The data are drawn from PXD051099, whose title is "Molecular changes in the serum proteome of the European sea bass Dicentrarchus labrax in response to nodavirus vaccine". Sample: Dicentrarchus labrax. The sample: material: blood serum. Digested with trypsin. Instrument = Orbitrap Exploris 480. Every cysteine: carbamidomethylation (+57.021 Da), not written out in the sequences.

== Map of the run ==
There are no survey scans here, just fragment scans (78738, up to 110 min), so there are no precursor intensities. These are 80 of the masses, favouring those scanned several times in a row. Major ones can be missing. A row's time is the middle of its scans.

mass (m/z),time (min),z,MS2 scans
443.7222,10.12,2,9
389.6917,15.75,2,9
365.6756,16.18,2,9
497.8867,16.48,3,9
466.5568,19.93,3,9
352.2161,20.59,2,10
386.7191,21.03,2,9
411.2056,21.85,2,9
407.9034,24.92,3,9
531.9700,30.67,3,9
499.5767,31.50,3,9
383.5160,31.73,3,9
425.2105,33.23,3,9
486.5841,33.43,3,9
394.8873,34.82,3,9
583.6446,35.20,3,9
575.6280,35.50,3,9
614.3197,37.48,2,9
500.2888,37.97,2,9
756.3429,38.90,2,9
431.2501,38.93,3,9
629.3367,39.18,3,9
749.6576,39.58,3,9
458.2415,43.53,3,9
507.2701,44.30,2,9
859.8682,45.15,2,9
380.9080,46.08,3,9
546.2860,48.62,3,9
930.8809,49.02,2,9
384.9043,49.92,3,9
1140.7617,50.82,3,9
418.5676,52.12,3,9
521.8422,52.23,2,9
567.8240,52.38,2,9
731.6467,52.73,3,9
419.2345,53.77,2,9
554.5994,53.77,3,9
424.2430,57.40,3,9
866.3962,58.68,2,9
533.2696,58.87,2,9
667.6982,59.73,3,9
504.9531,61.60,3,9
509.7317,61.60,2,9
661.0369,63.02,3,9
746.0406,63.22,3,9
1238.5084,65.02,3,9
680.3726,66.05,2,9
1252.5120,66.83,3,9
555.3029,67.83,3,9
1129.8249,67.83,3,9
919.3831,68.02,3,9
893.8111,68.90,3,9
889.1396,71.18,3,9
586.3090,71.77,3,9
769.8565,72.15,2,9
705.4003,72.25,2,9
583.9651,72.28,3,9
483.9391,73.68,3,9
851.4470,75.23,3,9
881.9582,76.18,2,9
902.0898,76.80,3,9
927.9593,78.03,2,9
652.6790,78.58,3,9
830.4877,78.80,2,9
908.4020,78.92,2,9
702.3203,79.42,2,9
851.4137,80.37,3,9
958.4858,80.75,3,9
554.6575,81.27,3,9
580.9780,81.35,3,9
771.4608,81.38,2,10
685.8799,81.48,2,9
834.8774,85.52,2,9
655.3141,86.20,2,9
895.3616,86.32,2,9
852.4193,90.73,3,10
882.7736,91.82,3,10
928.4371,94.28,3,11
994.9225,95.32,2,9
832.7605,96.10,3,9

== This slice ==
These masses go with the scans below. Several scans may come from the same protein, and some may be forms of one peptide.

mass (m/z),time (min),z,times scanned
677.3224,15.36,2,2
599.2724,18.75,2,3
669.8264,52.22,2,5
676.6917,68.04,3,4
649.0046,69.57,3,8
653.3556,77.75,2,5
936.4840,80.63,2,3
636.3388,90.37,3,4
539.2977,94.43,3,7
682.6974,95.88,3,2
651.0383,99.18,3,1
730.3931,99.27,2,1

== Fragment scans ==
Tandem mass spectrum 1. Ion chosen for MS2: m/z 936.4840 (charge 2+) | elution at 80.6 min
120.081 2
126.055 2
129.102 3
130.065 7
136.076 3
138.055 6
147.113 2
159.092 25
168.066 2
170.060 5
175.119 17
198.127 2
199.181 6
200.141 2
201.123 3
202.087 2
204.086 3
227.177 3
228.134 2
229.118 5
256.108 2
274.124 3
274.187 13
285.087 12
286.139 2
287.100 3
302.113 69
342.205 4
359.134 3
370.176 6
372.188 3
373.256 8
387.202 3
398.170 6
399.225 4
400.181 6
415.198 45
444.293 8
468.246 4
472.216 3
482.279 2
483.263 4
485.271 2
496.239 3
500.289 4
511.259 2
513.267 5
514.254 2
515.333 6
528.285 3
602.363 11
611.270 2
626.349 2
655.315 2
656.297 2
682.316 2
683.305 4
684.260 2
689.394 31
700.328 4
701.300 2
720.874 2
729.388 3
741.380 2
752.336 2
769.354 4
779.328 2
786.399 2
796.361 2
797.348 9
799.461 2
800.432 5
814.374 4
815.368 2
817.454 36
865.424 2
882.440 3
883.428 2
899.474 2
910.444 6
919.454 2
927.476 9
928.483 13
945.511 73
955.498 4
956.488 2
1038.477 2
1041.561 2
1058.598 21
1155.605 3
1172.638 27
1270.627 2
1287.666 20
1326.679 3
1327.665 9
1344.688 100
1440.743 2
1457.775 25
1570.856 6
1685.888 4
Annotation:
| m/z | ion |
|---|---|
| 159.09 | W immonium |
| 175.12 | y1 |
| 199.18 | internal LL-28 |
| 200.14 | internal NI-28 |
| 201.12 | internal DL-28 |
| 227.18 | internal LL |
| 228.13 | internal NI |
| 229.12 | internal DL |
| 274.19 | y2 |
| 286.14 | internal LGD |
| 287.10 | internal GDN |
| 302.11 | b2 |
| 342.21 | internal DLL |
| 373.26 | y3 |
| 387.20 | a3 |
| 399.23 | internal DLLG |
| 400.18 | internal LGDN |
| 415.20 | b3 |
| 444.29 | y4 |
| 500.29 | a4 |
| 515.33 | y5 |
| 528.29 | b4 |
| 602.36 | y6 |
| 682.32 | b6-18 |
| 689.39 | y7 |
| 700.33 | b6 |
| 720.87 | y14-17^2+ |
| 729.39 | y14^2+ |
| 796.36 | b7-18 |
| 797.35 | b7-17 |
| 800.43 | y8-17 |
| 814.37 | b7 |
| 817.45 | y8 |
| 927.48 | precursor-18^2+ |
| 928.48 | y9-17 |
| 945.51 | y9 |
| 1041.56 | y10-17 |
| 1058.60 | y10 |
| 1155.61 | y11-17 |
| 1172.64 | y11 |
| 1287.67 | y12 |
| 1326.68 | y13-18 |
| 1327.67 | y13-17 |
| 1344.69 | y13 |
| 1440.74 | y14-17 |
| 1457.78 | y14 |
| 1570.86 | y15 |
| 1685.89 | y16 |
Interpretation: WDLLGDNIQQSSAAVVR
Estimated probability: 0.99
Could also be: none

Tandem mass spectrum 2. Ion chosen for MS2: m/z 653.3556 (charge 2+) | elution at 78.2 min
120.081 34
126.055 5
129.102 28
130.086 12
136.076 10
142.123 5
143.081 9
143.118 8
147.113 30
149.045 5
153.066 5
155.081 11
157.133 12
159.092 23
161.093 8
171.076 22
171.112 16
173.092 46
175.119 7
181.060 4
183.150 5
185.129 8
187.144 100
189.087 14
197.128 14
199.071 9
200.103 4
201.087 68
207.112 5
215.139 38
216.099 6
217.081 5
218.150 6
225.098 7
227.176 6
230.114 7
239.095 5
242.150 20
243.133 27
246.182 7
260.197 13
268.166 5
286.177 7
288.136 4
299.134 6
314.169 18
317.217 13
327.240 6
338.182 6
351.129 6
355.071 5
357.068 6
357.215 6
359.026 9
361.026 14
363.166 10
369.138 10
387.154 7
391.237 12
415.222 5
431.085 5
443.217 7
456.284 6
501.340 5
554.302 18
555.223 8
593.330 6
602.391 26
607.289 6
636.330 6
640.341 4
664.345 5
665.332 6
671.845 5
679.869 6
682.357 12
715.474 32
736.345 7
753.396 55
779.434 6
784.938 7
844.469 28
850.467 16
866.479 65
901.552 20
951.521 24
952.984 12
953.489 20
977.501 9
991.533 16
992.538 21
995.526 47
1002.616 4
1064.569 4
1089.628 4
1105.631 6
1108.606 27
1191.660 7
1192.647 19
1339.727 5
Annotation:
| m/z | ion |
|---|---|
| 129.10 | y1-18 |
| 130.09 | y1-17 |
| 147.11 | y1 |
| 159.09 | W immonium |
| 189.09 | a2 |
| 199.07 | b2-18 |
| 217.08 | b2 |
| 246.18 | y2 |
| 317.22 | y3 |
| 387.15 | b4-18 |
| 501.34 | y5 |
| 602.39 | y6 |
| 715.47 | y7 |
| 901.55 | y8 |
| 1002.62 | y9 |
| 1089.63 | y10 |
Interpretation: ESSTWLTALAVK
Estimated probability: 0.90
Could also be: none
Probable second peptide in the scan: LGAITASVFEGLK, charge 2, m/z 653.37; its peaks: b2 171.11, b3 242.15, y2 260.20, b5 456.28, y5 593.33, y7 779.43, y8 850.47, y9 951.52

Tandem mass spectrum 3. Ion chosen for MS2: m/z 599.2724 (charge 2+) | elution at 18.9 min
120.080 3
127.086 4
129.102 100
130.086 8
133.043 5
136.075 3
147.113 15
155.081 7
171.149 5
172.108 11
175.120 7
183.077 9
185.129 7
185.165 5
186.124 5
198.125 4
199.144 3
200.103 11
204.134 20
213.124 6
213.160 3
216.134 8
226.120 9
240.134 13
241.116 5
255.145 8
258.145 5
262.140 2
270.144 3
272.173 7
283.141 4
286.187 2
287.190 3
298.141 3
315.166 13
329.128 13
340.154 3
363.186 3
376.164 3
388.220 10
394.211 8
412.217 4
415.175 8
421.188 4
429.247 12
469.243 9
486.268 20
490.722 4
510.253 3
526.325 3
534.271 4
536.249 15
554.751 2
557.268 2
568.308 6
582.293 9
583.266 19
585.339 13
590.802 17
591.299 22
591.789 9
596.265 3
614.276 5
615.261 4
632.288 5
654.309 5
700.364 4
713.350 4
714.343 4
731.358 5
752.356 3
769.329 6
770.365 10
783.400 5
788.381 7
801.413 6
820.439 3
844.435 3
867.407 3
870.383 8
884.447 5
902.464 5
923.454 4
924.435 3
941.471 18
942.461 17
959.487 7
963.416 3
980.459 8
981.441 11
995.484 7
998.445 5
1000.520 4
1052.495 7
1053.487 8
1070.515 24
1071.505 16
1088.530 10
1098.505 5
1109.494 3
Annotation:
| m/z | ion |
|---|---|
| 120.08 | F immonium |
| 129.10 | y1-18 |
| 130.09 | y1-17 |
| 147.11 | y1 |
| 172.11 | a2 |
| 183.08 | b2-17 |
| 200.10 | b2 |
| 262.14 | y2 |
| 363.19 | y3 |
| 376.16 | y7-18^2+ |
| 490.72 | y9-18^2+ |
| 510.25 | y4 |
| 554.75 | y10-18^2+ |
| 654.31 | y6 |
| 769.33 | y7 |
| 870.38 | y8 |
| 998.45 | y9 |
Interpretation: AQQTDGSFTDK
Estimated probability: 0.90
Could also be: none

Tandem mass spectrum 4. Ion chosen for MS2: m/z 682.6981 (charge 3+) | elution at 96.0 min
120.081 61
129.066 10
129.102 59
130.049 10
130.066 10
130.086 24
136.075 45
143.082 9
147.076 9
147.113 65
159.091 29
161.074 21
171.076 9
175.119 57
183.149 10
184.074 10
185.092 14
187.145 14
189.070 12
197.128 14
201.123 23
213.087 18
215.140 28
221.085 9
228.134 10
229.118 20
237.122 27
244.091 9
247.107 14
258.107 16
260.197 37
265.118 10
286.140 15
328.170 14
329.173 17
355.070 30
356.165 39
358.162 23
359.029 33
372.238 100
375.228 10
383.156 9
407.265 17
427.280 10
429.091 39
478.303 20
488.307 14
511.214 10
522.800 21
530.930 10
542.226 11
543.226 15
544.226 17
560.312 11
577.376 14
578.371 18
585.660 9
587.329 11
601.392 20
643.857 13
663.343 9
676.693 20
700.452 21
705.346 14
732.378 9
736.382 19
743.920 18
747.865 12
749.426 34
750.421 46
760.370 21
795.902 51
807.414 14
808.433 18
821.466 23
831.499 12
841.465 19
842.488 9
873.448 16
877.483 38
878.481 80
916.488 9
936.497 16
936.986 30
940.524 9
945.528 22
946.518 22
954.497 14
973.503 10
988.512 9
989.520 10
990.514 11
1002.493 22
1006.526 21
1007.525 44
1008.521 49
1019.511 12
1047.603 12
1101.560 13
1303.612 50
Annotation:
| m/z | ion |
|---|---|
| 136.08 | Y immonium |
| 159.09 | W immonium |
| 175.12 | y1 |
| 247.11 | a2 |
| 372.24 | y5^2+ |
| 427.28 | y3-17 |
| 522.80 | y8^2+ |
| 542.23 | b4-18 |
| 543.23 | b4-17 |
| 587.33 | y9^2+ |
| 643.86 | y10^2+ |
| 676.69 | precursor-18^3+ |
| 743.92 | y12^2+ |
| 760.37 | b6 |
| 808.43 | y13^2+ |
| 841.47 | y6-17 |
| 873.45 | b7 |
| 877.48 | y14-18^2+ |
| 936.50 | b15^2+ |
| 940.52 | y7-17 |
| 1002.49 | b8 |
| 1303.61 | b11 |
Interpretation: [Gln->pyro-Glu]-QYRESLLESVDWLIRR
Estimated probability: 0.90
Could also be: none

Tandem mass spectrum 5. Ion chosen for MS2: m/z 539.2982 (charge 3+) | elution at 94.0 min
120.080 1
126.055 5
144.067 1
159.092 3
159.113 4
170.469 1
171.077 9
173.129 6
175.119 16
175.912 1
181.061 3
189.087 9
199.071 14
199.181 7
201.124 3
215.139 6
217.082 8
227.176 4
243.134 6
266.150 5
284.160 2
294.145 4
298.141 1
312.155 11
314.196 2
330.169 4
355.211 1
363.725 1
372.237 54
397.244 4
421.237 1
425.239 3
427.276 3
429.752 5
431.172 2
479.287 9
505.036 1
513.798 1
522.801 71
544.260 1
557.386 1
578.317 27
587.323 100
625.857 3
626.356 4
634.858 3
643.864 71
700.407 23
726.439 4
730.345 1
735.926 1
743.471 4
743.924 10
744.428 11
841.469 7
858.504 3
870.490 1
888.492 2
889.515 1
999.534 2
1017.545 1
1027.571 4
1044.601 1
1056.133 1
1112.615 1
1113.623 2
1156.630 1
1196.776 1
Against scan 4, the neutral mass is about 430.20 Da lighter. The peaks in common include scan 4's y1, y5^2+, y8^2+, y9^2+, y10^2+ and y12^2+. Shifted by that mass: that scan's b6 to 330.17 (b3 here).
Annotation:
| m/z | ion |
|---|---|
| 159.09 | W immonium |
| 173.13 | internal SL-28 |
| 175.12 | y1 |
| 189.09 | a2 |
| 199.07 | b2-18 |
| 199.18 | internal LL-28 |
| 201.12 | internal SL |
| 215.14 | internal LE-28 |
| 217.08 | b2 |
| 227.18 | internal LL |
| 243.13 | internal LE |
| 312.16 | b3-18 |
| 314.20 | y2-17 |
| 330.17 | b3 |
| 363.73 | y5-17^2+ |
| 372.24 | y5^2+ |
| 421.24 | y6-17^2+ |
| 425.24 | b4-18 |
| 427.28 | y3-17 |
| 429.75 | y6^2+ |
| 479.29 | y7^2+ |
| 513.80 | y8-18^2+ |
| 522.80 | y8^2+ |
| 557.39 | y4 |
| 578.32 | y9-18^2+ |
| 587.32 | y9^2+ |
| 634.86 | y10-18^2+ |
| 643.86 | y10^2+ |
| 700.41 | y11^2+ |
| 726.44 | y5-17 |
| 743.47 | y5 |
| 743.92 | y12^2+ |
| 744.43 | y12^2+ isotope |
| 841.47 | y6-17 |
| 858.50 | y6 |
| 1027.57 | y8-17 |
| 1044.60 | y8 |
Interpretation: ESLLESVDWLIRR
Estimated probability: 0.99
Could also be: none

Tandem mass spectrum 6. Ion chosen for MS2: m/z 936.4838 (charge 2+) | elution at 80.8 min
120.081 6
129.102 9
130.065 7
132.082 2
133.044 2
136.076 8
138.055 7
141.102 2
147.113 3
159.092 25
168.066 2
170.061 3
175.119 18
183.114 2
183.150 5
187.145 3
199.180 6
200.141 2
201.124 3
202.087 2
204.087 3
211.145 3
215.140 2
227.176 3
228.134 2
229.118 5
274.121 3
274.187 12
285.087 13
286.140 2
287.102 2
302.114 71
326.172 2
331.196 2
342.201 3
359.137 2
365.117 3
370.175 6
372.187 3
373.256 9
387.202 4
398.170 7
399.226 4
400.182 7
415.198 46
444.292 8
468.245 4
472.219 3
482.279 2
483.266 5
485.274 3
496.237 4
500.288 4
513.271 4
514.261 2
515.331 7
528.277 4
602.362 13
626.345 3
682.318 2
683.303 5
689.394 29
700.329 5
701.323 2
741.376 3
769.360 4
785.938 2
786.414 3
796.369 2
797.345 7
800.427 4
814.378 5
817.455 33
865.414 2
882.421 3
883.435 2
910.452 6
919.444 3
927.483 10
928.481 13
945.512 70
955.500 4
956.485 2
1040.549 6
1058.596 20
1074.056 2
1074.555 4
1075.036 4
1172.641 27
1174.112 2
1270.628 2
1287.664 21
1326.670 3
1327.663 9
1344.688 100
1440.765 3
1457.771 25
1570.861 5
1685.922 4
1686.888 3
The same precursor as scan 1 and at about the same time. The peaks in common include that scan's y8, y9, y10, y11, y12, y13, y14 and y15.
Annotation:
| m/z | ion |
|---|---|
| 159.09 | W immonium |
| 175.12 | y1 |
| 199.18 | internal LL-28 |
| 200.14 | internal NI-28 |
| 201.12 | internal DL-28 |
| 227.18 | internal LL |
| 228.13 | internal NI |
| 229.12 | internal DL |
| 274.12 | a2 |
| 274.19 | y2 |
| 286.14 | internal LGD |
| 287.10 | internal GDN |
| 302.11 | b2 |
| 342.20 | internal DLL |
| 373.26 | y3 |
| 387.20 | a3 |
| 399.23 | internal DLLG |
| 400.18 | internal LGDN |
| 415.20 | b3 |
| 444.29 | y4 |
| 500.29 | a4 |
| 515.33 | y5 |
| 528.28 | b4 |
| 602.36 | y6 |
| 682.32 | b6-18 |
| 689.39 | y7 |
| 700.33 | b6 |
| 785.94 | y15^2+ |
| 796.37 | b7-18 |
| 797.35 | b7-17 |
| 800.43 | y8-17 |
| 814.38 | b7 |
| 817.46 | y8 |
| 927.48 | precursor-18^2+ |
| 928.48 | y9-17 |
| 945.51 | y9 |
| 1058.60 | y10 |
| 1172.64 | y11 |
| 1287.66 | y12 |
| 1326.67 | y13-18 |
| 1327.66 | y13-17 |
| 1344.69 | y13 |
| 1457.77 | y14 |
| 1570.86 | y15 |
Interpretation: WDLLGDNIQQSSAAVVR
Estimated probability: 0.99
Could also be: none

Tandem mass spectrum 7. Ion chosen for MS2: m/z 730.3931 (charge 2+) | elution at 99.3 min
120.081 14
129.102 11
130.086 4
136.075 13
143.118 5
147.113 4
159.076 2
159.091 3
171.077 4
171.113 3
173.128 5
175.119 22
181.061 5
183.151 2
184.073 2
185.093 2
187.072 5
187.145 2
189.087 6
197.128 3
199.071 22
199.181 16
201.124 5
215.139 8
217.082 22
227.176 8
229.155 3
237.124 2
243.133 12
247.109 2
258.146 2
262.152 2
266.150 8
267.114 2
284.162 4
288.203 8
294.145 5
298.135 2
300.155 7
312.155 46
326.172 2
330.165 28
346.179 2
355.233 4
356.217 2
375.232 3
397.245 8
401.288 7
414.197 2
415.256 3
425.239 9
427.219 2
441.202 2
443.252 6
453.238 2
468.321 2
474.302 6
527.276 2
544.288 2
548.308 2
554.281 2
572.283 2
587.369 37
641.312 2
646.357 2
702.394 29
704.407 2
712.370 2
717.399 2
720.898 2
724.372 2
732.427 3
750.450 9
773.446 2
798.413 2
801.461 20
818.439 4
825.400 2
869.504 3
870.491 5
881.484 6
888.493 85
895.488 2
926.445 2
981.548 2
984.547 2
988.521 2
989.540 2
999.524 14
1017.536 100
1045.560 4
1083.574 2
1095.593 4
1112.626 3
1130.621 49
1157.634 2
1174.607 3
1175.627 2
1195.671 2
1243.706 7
Against scan 5, the neutral mass is about 156.10 Da lighter. Shared peaks include that scan's b2, b3 and y1. Shifted by that mass: that scan's y4 to 401.29 (y3 here), y5 to 587.37 (y4 here), y6 to 702.39 (y5 here), y8 to 888.49 (y7 here).
Annotation:
| m/z | ion |
|---|---|
| 159.09 | W immonium |
| 173.13 | internal SL-28 |
| 175.12 | y1 |
| 189.09 | a2 |
| 199.07 | b2-18 |
| 199.18 | internal LL-28 |
| 201.12 | internal SL |
| 215.14 | internal LE-28 |
| 217.08 | b2 |
| 227.18 | internal LL |
| 243.13 | internal LE |
| 288.20 | y2 |
| 312.16 | b3-18 |
| 330.17 | b3 |
| 356.22 | internal LLE |
| 401.29 | y3 |
| 415.26 | a4 |
| 425.24 | b4-18 |
| 443.25 | b4 |
| 554.28 | b5-18 |
| 587.37 | y4 |
| 641.31 | b6-18 |
| 702.39 | y5 |
| 801.46 | y6 |
| 870.49 | y7-18 |
| 888.49 | y7 |
| 999.52 | y8-18 |
| 1017.54 | y8 |
| 1130.62 | y9 |
| 1243.71 | y10 |
Interpretation: ESLLESVDWLIR
Estimated probability: 0.99
Could also be: none

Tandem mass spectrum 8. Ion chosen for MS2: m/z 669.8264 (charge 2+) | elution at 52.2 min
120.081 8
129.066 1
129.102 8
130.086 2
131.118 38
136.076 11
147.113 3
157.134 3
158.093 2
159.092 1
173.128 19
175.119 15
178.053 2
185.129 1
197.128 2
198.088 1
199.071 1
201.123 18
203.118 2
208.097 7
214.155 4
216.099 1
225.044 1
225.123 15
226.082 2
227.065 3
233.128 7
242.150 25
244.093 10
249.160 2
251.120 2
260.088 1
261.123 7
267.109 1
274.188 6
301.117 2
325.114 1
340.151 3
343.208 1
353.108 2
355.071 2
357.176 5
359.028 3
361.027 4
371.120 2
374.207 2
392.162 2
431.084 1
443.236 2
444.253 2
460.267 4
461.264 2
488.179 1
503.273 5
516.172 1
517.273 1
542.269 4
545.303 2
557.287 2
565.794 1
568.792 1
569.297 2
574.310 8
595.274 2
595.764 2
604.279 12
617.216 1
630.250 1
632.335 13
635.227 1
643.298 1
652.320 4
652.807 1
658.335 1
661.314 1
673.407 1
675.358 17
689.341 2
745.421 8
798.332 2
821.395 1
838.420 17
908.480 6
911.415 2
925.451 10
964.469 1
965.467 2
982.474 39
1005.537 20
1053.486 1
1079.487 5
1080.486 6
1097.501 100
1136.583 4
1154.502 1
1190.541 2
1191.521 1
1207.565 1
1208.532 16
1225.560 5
Annotation:
| m/z | ion |
|---|---|
| 136.08 | Y immonium |
| 158.09 | y1-17 |
| 159.09 | W immonium |
| 175.12 | y1 |
| 198.09 | internal TN-18 |
| 214.16 | a2 |
| 216.10 | internal TN |
| 225.12 | b2-17 |
| 242.15 | b2 |
| 244.09 | internal QD |
| 260.09 | internal DGS |
| 274.19 | y2 |
| 340.15 | b3-17 |
| 357.18 | b3 |
| 443.24 | y3-17 |
| 460.27 | y3 |
| 557.29 | y4-17 |
| 574.31 | y4 |
| 604.28 | y10-18^2+ |
| 658.34 | y5-17 |
| 661.31 | precursor-17^2+ |
| 675.36 | y5 |
| 821.40 | y6-17 |
| 838.42 | y6 |
| 925.45 | y7 |
| 964.47 | y8-18 |
| 965.47 | y8-18 isotope |
| 982.47 | y8 |
| 1079.49 | y9-18 |
| 1080.49 | y9-18 isotope |
| 1097.50 | y9 |
| 1208.53 | y10-17 |
| 1225.56 | y10 |
Interpretation: LQDGSYTNWVR
Estimated probability: 0.99
Could also be: none
Probable second peptide in the scan: TVMPYISTTPAR, charge 2, m/z 668.85; its peaks: b2 201.12, y3 343.21, y5 545.30, y6 632.34, y7 745.42, y8 908.48, y9 1005.54, y10 1136.58

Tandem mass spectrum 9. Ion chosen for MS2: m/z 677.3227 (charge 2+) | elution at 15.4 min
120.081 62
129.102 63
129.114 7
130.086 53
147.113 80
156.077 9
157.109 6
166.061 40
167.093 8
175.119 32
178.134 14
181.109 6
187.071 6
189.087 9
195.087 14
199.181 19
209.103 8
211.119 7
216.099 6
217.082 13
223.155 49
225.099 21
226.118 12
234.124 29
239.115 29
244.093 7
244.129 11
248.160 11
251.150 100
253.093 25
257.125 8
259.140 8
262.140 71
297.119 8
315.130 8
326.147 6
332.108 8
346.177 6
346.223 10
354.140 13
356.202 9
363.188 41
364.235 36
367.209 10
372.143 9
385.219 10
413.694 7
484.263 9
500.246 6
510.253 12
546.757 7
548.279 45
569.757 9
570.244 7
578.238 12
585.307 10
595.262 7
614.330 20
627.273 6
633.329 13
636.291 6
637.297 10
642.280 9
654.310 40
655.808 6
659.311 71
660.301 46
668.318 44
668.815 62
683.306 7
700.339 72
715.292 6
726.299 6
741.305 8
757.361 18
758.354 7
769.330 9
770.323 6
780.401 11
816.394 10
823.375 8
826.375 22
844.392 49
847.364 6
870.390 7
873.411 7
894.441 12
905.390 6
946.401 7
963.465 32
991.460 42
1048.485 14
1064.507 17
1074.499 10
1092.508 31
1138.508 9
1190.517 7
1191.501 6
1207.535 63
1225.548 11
Compared with scan 3, the neutral mass is about 156.10 Da heavier. The peaks in common include scan 3's y1, y2, y3, y4, y6, y7 and y8. Shifted by that mass: scan 3's b2 to 356.20 (b3 here).
Annotation:
| m/z | ion |
|---|---|
| 120.08 | F immonium |
| 129.10 | y1-18 |
| 129.11 | a1 |
| 130.09 | y1-17 |
| 147.11 | y1 |
| 189.09 | internal TD-28 |
| 211.12 | b2-17 |
| 217.08 | internal TD |
| 244.13 | y2-18 |
| 257.13 | internal QQ |
| 262.14 | y2 |
| 356.20 | b3 |
| 363.19 | y3 |
| 413.69 | b8-18^2+ |
| 484.26 | b4 |
| 510.25 | y4 |
| 546.76 | b10^2+ |
| 585.31 | b5 |
| 595.26 | b11-18^2+ |
| 654.31 | y6 |
| 668.32 | precursor-18^2+ |
| 668.82 | precursor-17^2+ |
| 683.31 | b6-17 |
| 700.34 | b6 |
| 757.36 | b7 |
| 769.33 | y7 |
| 816.39 | a8 |
| 826.38 | b8-18 |
| 844.39 | b8 |
| 870.39 | y8 |
| 963.47 | a9 |
| 991.46 | b9 |
| 1064.51 | a10 |
| 1074.50 | b10-18 |
| 1092.51 | b10 |
| 1190.52 | b11-17 |
| 1207.54 | b11 |
Interpretation: RAQQTDGSFTDK
Estimated probability: 0.99
Could also be: none

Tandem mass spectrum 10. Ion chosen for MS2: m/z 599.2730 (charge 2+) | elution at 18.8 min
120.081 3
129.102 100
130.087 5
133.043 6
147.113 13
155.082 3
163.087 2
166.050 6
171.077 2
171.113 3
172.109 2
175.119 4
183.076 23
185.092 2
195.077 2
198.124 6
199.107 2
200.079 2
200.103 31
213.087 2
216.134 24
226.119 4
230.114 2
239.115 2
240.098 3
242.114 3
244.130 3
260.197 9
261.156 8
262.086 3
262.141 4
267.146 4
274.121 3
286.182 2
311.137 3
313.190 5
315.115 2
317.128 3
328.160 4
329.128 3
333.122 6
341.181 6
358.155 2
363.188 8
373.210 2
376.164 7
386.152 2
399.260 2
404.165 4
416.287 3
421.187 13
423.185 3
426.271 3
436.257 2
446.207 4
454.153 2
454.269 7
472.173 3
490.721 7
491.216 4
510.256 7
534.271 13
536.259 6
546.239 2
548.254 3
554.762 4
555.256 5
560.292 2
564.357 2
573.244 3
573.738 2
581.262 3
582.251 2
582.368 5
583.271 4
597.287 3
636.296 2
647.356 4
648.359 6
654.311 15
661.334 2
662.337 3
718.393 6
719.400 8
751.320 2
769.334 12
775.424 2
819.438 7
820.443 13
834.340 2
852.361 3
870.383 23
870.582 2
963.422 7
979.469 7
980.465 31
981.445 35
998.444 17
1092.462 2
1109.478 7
The same precursor as scan 3 and at about the same time. Shared peaks include scan 3's y1, y2, y3, y4, y6, y7, y8 and y9.
Annotation:
| m/z | ion |
|---|---|
| 120.08 | F immonium |
| 129.10 | y1-18 |
| 130.09 | y1-17 |
| 147.11 | y1 |
| 172.11 | a2 |
| 183.08 | b2-17 |
| 200.10 | b2 |
| 244.13 | y2-18 |
| 262.14 | y2 |
| 311.14 | b3-17 |
| 328.16 | b3 |
| 363.19 | y3 |
| 376.16 | y7-18^2+ |
| 490.72 | y9-18^2+ |
| 491.22 | y9-17^2+ |
| 510.26 | y4 |
| 597.29 | y5 |
| 636.30 | y6-18 |
| 654.31 | y6 |
| 751.32 | y7-18 |
| 769.33 | y7 |
| 870.38 | y8 |
| 998.44 | y9 |
| 1109.48 | y10-17 |
Interpretation: AQQTDGSFTDK
Estimated probability: 0.99
Could also be: none

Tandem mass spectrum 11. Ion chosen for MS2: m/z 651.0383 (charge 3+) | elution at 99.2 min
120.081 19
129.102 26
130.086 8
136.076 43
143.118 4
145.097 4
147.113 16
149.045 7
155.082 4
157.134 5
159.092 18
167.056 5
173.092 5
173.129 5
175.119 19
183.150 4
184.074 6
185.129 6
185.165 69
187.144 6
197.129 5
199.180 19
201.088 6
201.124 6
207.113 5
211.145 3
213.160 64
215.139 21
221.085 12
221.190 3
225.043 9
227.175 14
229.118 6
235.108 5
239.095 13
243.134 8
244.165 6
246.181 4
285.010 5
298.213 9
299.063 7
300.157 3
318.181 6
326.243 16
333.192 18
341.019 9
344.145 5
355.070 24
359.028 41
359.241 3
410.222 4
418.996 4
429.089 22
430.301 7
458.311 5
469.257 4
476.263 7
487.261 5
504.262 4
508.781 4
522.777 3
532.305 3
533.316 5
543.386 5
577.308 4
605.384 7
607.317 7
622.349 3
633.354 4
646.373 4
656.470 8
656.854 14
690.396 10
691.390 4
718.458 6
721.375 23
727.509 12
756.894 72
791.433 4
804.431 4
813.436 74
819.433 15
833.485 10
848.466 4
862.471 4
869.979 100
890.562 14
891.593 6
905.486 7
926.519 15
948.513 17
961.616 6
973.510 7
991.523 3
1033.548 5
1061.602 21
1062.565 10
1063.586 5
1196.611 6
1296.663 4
Annotation:
| m/z | ion |
|---|---|
| 120.08 | F immonium |
| 136.08 | Y immonium |
| 157.13 | internal LA-28 |
| 173.09 | internal AE-28 |
| 175.12 | y1 |
| 185.13 | internal LA |
| 185.17 | a2 |
| 199.18 | internal LL-28 |
| 201.09 | internal AE |
| 201.12 | internal EV-28 |
| 213.16 | b2 |
| 215.14 | internal LE-28 |
| 227.18 | internal LL |
| 229.12 | internal EV |
| 243.13 | internal LE |
| 298.21 | internal LLA |
| 300.16 | internal AEV |
| 326.24 | b3 |
| 533.32 | y4 |
| 607.32 | y9^2+ |
| 656.85 | y10^2+ |
| 721.38 | y11^2+ |
| 756.89 | y12^2+ |
| 804.43 | y13-18^2+ |
| 813.44 | y13^2+ |
| 869.98 | y14^2+ |
| 905.49 | y7-17 |
| 926.52 | y15^2+ |
| 1033.55 | y8-17 |
| 1196.61 | y9-17 |
Interpretation: VLLLAEVYQFLETTRR
Estimated probability: 0.99
Could also be: none

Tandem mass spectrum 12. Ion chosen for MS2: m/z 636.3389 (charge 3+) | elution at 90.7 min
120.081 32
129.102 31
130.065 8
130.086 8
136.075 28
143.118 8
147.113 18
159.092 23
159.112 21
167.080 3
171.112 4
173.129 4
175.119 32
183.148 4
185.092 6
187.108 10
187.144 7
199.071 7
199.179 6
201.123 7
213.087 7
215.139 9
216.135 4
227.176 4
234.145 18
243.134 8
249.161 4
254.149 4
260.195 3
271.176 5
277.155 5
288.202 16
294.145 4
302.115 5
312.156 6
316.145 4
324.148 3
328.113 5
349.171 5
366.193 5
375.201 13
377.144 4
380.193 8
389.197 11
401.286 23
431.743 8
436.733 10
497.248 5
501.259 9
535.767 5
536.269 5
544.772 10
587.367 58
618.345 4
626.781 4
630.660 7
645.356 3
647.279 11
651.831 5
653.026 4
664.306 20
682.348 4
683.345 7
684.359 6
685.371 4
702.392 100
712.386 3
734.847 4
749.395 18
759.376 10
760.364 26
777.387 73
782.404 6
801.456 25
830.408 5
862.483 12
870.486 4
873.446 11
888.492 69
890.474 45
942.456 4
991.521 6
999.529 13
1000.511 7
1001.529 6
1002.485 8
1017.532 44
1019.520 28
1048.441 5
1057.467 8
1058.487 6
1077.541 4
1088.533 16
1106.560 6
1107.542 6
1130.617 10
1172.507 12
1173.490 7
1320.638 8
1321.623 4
Against scan 7, this peptide measures about 447.22 Da heavier. Shared peaks include that scan's y2, y3, y4, y5, y6, y7, y8 and y9. Shifted by that mass: scan 7's b2 to 664.31 (b5 here), b3 to 777.39 (b6 here), b4 to 890.47 (b7 here).
Annotation:
| m/z | ion |
|---|---|
| 136.08 | Y immonium |
| 159.09 | W immonium |
| 159.11 | internal SV-28 |
| 173.13 | internal SL-28 |
| 175.12 | y1 |
| 187.11 | internal SV |
| 199.18 | internal LL-28 |
| 201.12 | internal SL |
| 215.14 | internal LE-28 |
| 227.18 | internal LL |
| 243.13 | internal LE |
| 271.18 | y2-17 |
| 288.20 | y2 |
| 302.12 | internal DW |
| 380.19 | b6-18^2+ |
| 389.20 | b6^2+ |
| 401.29 | y3 |
| 436.73 | b7-18^2+ |
| 501.26 | b8-18^2+ |
| 544.77 | b9-18^2+ |
| 587.37 | y4 |
| 630.66 | precursor-17^3+ |
| 647.28 | b5-17 |
| 664.31 | b5 |
| 685.37 | y5-17 |
| 702.39 | y5 |
| 749.40 | a6 |
| 759.38 | b6-18 |
| 760.36 | b6-17 |
| 777.39 | b6 |
| 801.46 | y6 |
| 870.49 | y7-18 |
| 873.45 | b7-17 |
| 888.49 | y7 |
| 890.47 | b7 |
| 991.52 | a8 |
| 999.53 | y8-18 |
| 1000.51 | y8-17 |
| 1002.49 | b8-17 |
| 1017.53 | y8 |
| 1019.52 | b8 |
| 1088.53 | b9-18 |
| 1130.62 | y9 |
| 1320.64 | b11 |
Interpretation: QYRESLLESVDWLIR
Estimated probability: 0.99
Could also be: none

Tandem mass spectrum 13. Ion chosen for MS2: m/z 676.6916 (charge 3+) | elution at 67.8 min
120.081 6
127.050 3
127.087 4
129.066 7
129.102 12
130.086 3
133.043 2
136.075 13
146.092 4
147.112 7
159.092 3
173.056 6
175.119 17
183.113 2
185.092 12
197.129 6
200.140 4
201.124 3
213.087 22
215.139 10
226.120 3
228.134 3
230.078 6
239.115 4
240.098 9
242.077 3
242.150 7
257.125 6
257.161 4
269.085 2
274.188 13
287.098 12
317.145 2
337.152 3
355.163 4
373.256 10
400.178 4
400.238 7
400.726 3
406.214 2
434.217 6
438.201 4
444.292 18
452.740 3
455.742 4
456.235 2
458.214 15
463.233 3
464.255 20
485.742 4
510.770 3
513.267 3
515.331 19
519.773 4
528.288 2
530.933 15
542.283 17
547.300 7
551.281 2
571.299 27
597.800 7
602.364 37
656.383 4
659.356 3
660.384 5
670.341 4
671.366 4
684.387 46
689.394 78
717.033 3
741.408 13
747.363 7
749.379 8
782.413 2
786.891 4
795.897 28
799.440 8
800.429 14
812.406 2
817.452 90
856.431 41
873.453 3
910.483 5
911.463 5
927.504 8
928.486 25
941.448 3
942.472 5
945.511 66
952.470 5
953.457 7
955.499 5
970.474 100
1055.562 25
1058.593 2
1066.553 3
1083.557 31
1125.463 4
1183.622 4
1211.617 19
Against scan 1, the neutral mass is about 156.10 Da heavier. Shared peaks include scan 1's y3, y4, y5, y6, y7, y8, y9 and y10. Shifted by that mass: scan 1's b2 to 458.21 (b3 here), b3 to 571.30 (b4 here), b4 to 684.39 (b5 here), b6 to 856.43 (b7 here), b7 to 970.47 (b8 here).
Annotation:
| m/z | ion |
|---|---|
| 159.09 | W immonium |
| 173.06 | internal GD |
| 175.12 | y1 |
| 200.14 | internal NI-28 |
| 228.13 | internal NI |
| 230.08 | internal DN |
| 242.15 | internal IQ |
| 257.13 | internal QQ |
| 257.16 | y2-17 |
| 274.19 | y2 |
| 287.10 | internal GDN |
| 317.15 | internal SSAA |
| 373.26 | y3 |
| 444.29 | y4 |
| 458.21 | b3 |
| 464.26 | y9-18^2+ |
| 485.74 | b8^2+ |
| 515.33 | y5 |
| 542.28 | b9^2+ |
| 571.30 | b4 |
| 597.80 | b10-17^2+ |
| 602.36 | y6 |
| 656.38 | a5 |
| 670.34 | b11^2+ |
| 684.39 | b5 |
| 689.39 | y7 |
| 741.41 | b6 |
| 799.44 | y8-18 |
| 800.43 | y8-17 |
| 817.45 | y8 |
| 856.43 | b7 |
| 927.50 | y9-18 |
| 928.49 | y9-17 |
| 945.51 | y9 |
| 952.47 | b8-18 |
| 970.47 | b8 |
| 1055.56 | a9 |
| 1058.59 | y10 |
| 1083.56 | b9 |
| 1183.62 | a10 |
| 1211.62 | b10 |
Interpretation: RWDLLGDNIQQSSAAVVR
Estimated probability: 0.99
Could also be: none
Probable second peptide in the scan: GPQYYHYESPM[Oxidation]ILAMGR, charge 3, m/z 676.98; its peaks: y4 434.22, y5 547.30, y6 660.38, b9 1125.46

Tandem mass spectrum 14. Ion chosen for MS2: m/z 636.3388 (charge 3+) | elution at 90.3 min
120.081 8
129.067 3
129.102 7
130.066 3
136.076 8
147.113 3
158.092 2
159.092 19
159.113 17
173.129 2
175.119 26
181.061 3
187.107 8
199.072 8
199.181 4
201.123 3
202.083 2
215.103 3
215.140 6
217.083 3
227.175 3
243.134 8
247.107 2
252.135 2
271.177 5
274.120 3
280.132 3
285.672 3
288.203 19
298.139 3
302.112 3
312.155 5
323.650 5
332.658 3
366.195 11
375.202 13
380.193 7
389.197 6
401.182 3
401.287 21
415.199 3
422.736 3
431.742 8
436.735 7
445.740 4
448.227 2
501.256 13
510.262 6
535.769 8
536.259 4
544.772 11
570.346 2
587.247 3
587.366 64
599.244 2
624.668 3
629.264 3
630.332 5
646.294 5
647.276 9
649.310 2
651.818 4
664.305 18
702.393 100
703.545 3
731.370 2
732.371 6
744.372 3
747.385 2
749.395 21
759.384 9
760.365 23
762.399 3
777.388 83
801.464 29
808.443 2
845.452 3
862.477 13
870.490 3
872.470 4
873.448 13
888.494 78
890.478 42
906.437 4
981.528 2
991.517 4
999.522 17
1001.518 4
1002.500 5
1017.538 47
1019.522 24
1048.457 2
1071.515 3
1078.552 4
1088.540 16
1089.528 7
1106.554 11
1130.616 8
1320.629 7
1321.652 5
Same precursor as scan 12 and at about the same time. Recurring here: scan 12's y2, y3, y4, y5, y6, y7, y8 and y9.
Annotation:
| m/z | ion |
|---|---|
| 136.08 | Y immonium |
| 158.09 | y1-17 |
| 159.09 | W immonium |
| 159.11 | internal SV-28 |
| 173.13 | internal SL-28 |
| 175.12 | y1 |
| 187.11 | internal SV |
| 199.07 | internal ES-18 |
| 199.18 | internal LL-28 |
| 201.12 | internal SL |
| 215.10 | internal VD |
| 215.14 | internal LE-28 |
| 217.08 | internal ES |
| 227.18 | internal LL |
| 243.13 | internal LE |
| 271.18 | y2-17 |
| 274.12 | b2-18 |
| 280.13 | b4-18^2+ |
| 285.67 | y4-17^2+ |
| 288.20 | y2 |
| 302.11 | internal DW |
| 323.65 | b5-18^2+ |
| 332.66 | b5^2+ |
| 380.19 | b6-18^2+ |
| 389.20 | b6^2+ |
| 401.18 | internal VDW |
| 401.29 | y3 |
| 415.20 | internal DWL |
| 436.74 | b7-18^2+ |
| 445.74 | b7^2+ |
| 448.23 | b3 |
| 501.26 | b8-18^2+ |
| 510.26 | b8^2+ |
| 544.77 | b9-18^2+ |
| 570.35 | y4-17 |
| 587.37 | y4 |
| 630.33 | precursor-18^3+ |
| 646.29 | b5-18 |
| 647.28 | b5-17 |
| 651.82 | b11-18^2+ |
| 664.31 | b5 |
| 702.39 | y5 |
| 749.40 | a6 |
| 759.38 | b6-18 |
| 760.37 | b6-17 |
| 777.39 | b6 |
| 801.46 | y6 |
| 808.44 | y13^2+ |
| 862.48 | a7 |
| 870.49 | y7-18 |
| 872.47 | b7-18 |
| 873.45 | b7-17 |
| 888.49 | y7 |
| 890.48 | b7 |
| 991.52 | a8 |
| 999.52 | y8-18 |
| 1017.54 | y8 |
| 1019.52 | b8 |
| 1078.55 | a9 |
| 1088.54 | b9-18 |
| 1089.53 | b9-17 |
| 1106.55 | b9 |
| 1130.62 | y9 |
Interpretation: QYRESLLESVDWLIR
Estimated probability: 0.99
Could also be: none

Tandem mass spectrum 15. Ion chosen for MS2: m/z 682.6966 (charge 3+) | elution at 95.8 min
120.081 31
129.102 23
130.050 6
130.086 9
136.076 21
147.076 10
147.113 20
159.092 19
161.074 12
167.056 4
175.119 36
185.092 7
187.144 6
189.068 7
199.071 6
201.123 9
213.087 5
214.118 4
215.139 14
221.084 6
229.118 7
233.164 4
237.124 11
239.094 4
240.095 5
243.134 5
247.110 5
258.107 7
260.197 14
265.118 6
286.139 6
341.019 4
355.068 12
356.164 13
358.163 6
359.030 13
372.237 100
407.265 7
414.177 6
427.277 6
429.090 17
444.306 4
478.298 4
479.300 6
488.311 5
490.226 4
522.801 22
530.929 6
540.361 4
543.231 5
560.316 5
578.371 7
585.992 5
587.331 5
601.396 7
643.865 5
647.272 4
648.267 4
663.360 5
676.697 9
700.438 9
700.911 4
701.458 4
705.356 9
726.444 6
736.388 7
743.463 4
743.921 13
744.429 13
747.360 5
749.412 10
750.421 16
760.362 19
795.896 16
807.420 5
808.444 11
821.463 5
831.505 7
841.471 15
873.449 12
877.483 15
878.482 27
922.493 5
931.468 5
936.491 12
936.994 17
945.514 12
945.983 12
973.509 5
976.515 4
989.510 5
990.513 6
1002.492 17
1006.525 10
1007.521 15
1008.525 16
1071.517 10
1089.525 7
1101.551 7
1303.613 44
The same precursor as scan 4 and at about the same time. The peaks in common include that scan's b15^2+, y1, y5^2+, y8^2+, y9^2+, y10^2+, y12^2+ and y13^2+.
Annotation:
| m/z | ion |
|---|---|
| 136.08 | Y immonium |
| 159.09 | W immonium |
| 175.12 | y1 |
| 201.12 | internal SL |
| 215.14 | internal LE-28 |
| 243.13 | internal LE |
| 247.11 | a2 |
| 372.24 | y5^2+ |
| 414.18 | b3-17 |
| 427.28 | y3-17 |
| 444.31 | y3 |
| 522.80 | y8^2+ |
| 540.36 | y4-17 |
| 587.33 | y9^2+ |
| 643.87 | y10^2+ |
| 647.27 | b5 |
| 676.70 | precursor-18^3+ |
| 726.44 | y5-17 |
| 743.46 | y5 |
| 743.92 | y12^2+ |
| 744.43 | y12^2+ isotope |
| 760.36 | b6 |
| 808.44 | y13^2+ |
| 841.47 | y6-17 |
| 873.45 | b7 |
| 877.48 | y14-18^2+ |
| 936.49 | b15^2+ |
| 936.99 | b15^2+ isotope |
| 1002.49 | b8 |
| 1071.52 | b9-18 |
| 1089.53 | b9 |
| 1303.61 | b11 |
Interpretation: [Gln->pyro-Glu]-QYRESLLESVDWLIRR
Estimated probability: 0.99
Could also be: none

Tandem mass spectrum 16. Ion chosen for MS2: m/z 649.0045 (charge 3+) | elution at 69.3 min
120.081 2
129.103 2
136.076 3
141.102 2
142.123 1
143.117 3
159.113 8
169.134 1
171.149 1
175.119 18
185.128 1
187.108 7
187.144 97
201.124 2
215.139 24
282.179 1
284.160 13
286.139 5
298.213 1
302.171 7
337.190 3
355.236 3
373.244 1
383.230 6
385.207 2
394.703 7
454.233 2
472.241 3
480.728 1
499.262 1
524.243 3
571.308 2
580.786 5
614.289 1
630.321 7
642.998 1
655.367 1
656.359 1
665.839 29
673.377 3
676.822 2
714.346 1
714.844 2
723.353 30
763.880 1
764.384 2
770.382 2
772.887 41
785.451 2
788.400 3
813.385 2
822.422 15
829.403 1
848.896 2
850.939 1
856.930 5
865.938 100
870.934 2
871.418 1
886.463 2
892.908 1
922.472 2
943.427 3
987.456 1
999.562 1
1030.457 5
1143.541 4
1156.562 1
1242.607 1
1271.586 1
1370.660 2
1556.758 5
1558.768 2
Annotation:
| m/z | ion |
|---|---|
| 159.11 | internal SV-28 |
| 175.12 | y1 |
| 187.11 | internal SV |
| 187.14 | a2 |
| 201.12 | internal LS |
| 215.14 | b2 |
| 284.16 | b3-18 |
| 286.14 | internal VDA |
| 302.17 | b3 |
| 337.19 | y5^2+ |
| 383.23 | b4-18 |
| 385.21 | internal VVDA |
| 394.70 | y6^2+ |
| 480.73 | y8^2+ |
| 499.26 | y4-18 |
| 524.24 | y9^2+ |
| 580.79 | y10^2+ |
| 630.32 | y11^2+ |
| 643.00 | precursor-18^3+ |
| 655.37 | y5-18 |
| 665.84 | y12^2+ |
| 673.38 | y5 |
| 714.35 | y13-18^2+ |
| 714.84 | y13-17^2+ |
| 723.35 | y13^2+ |
| 763.88 | y14-18^2+ |
| 764.38 | y14-18^2+ isotope |
| 772.89 | y14^2+ |
| 788.40 | y6 |
| 822.42 | y15^2+ |
| 856.93 | y16-18^2+ |
| 865.94 | y16^2+ |
| 922.47 | y17^2+ |
| 943.43 | y8-17 |
| 1030.46 | y9-17 |
| 1143.54 | y10-17 |
| 1242.61 | y11-17 |
Interpretation: TLSVVDAVISGDDRNLDR
Estimated probability: 0.99
Could also be: none

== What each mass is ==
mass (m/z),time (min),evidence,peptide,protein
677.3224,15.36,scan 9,RAQQTDGSFTDK,Complement component 5 (A0A8P4K0Z8)
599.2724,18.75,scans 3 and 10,AQQTDGSFTDK,Complement component 5 (A0A8P4K0Z8)
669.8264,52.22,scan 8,LQDGSYTNWVR,Complement component 5 (A0A8P4K0Z8)
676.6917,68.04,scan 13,RWDLLGDNIQQSSAAVVR,Complement component 5 (A0A8P4K0Z8)
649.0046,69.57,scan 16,TLSVVDAVISGDDRNLDR,Complement component 5 (A0A8P4K0Z8)
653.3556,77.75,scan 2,ESSTWLTALAVK,Complement component 5 (A0A8P4K0Z8)
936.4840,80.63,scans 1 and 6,WDLLGDNIQQSSAAVVR,Complement component 5 (A0A8P4K0Z8)
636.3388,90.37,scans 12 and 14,QYRESLLESVDWLIR,Complement component 5 (A0A8P4K0Z8)
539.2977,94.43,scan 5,ESLLESVDWLIRR,Complement component 5 (A0A8P4K0Z8)
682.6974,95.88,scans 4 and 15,[Gln->pyro-Glu]-QYRESLLESVDWLIRR,Complement component 5 (A0A8P4K0Z8)
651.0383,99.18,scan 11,VLLLAEVYQFLETTRR,Complement component 5 (A0A8P4K0Z8)
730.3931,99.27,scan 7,ESLLESVDWLIR,Complement component 5 (A0A8P4K0Z8)

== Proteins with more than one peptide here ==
- Scans 1, 2, 3, 4, 5, 6, 7, 8, 9, 10, 11, 12, 13, 14, 15 and 16: 12 peptides of Complement component 5 (A0A8P4K0Z8). These scans cover residues 1057-1089, 1103-1113 and 1115-1171 of its 1730 residues.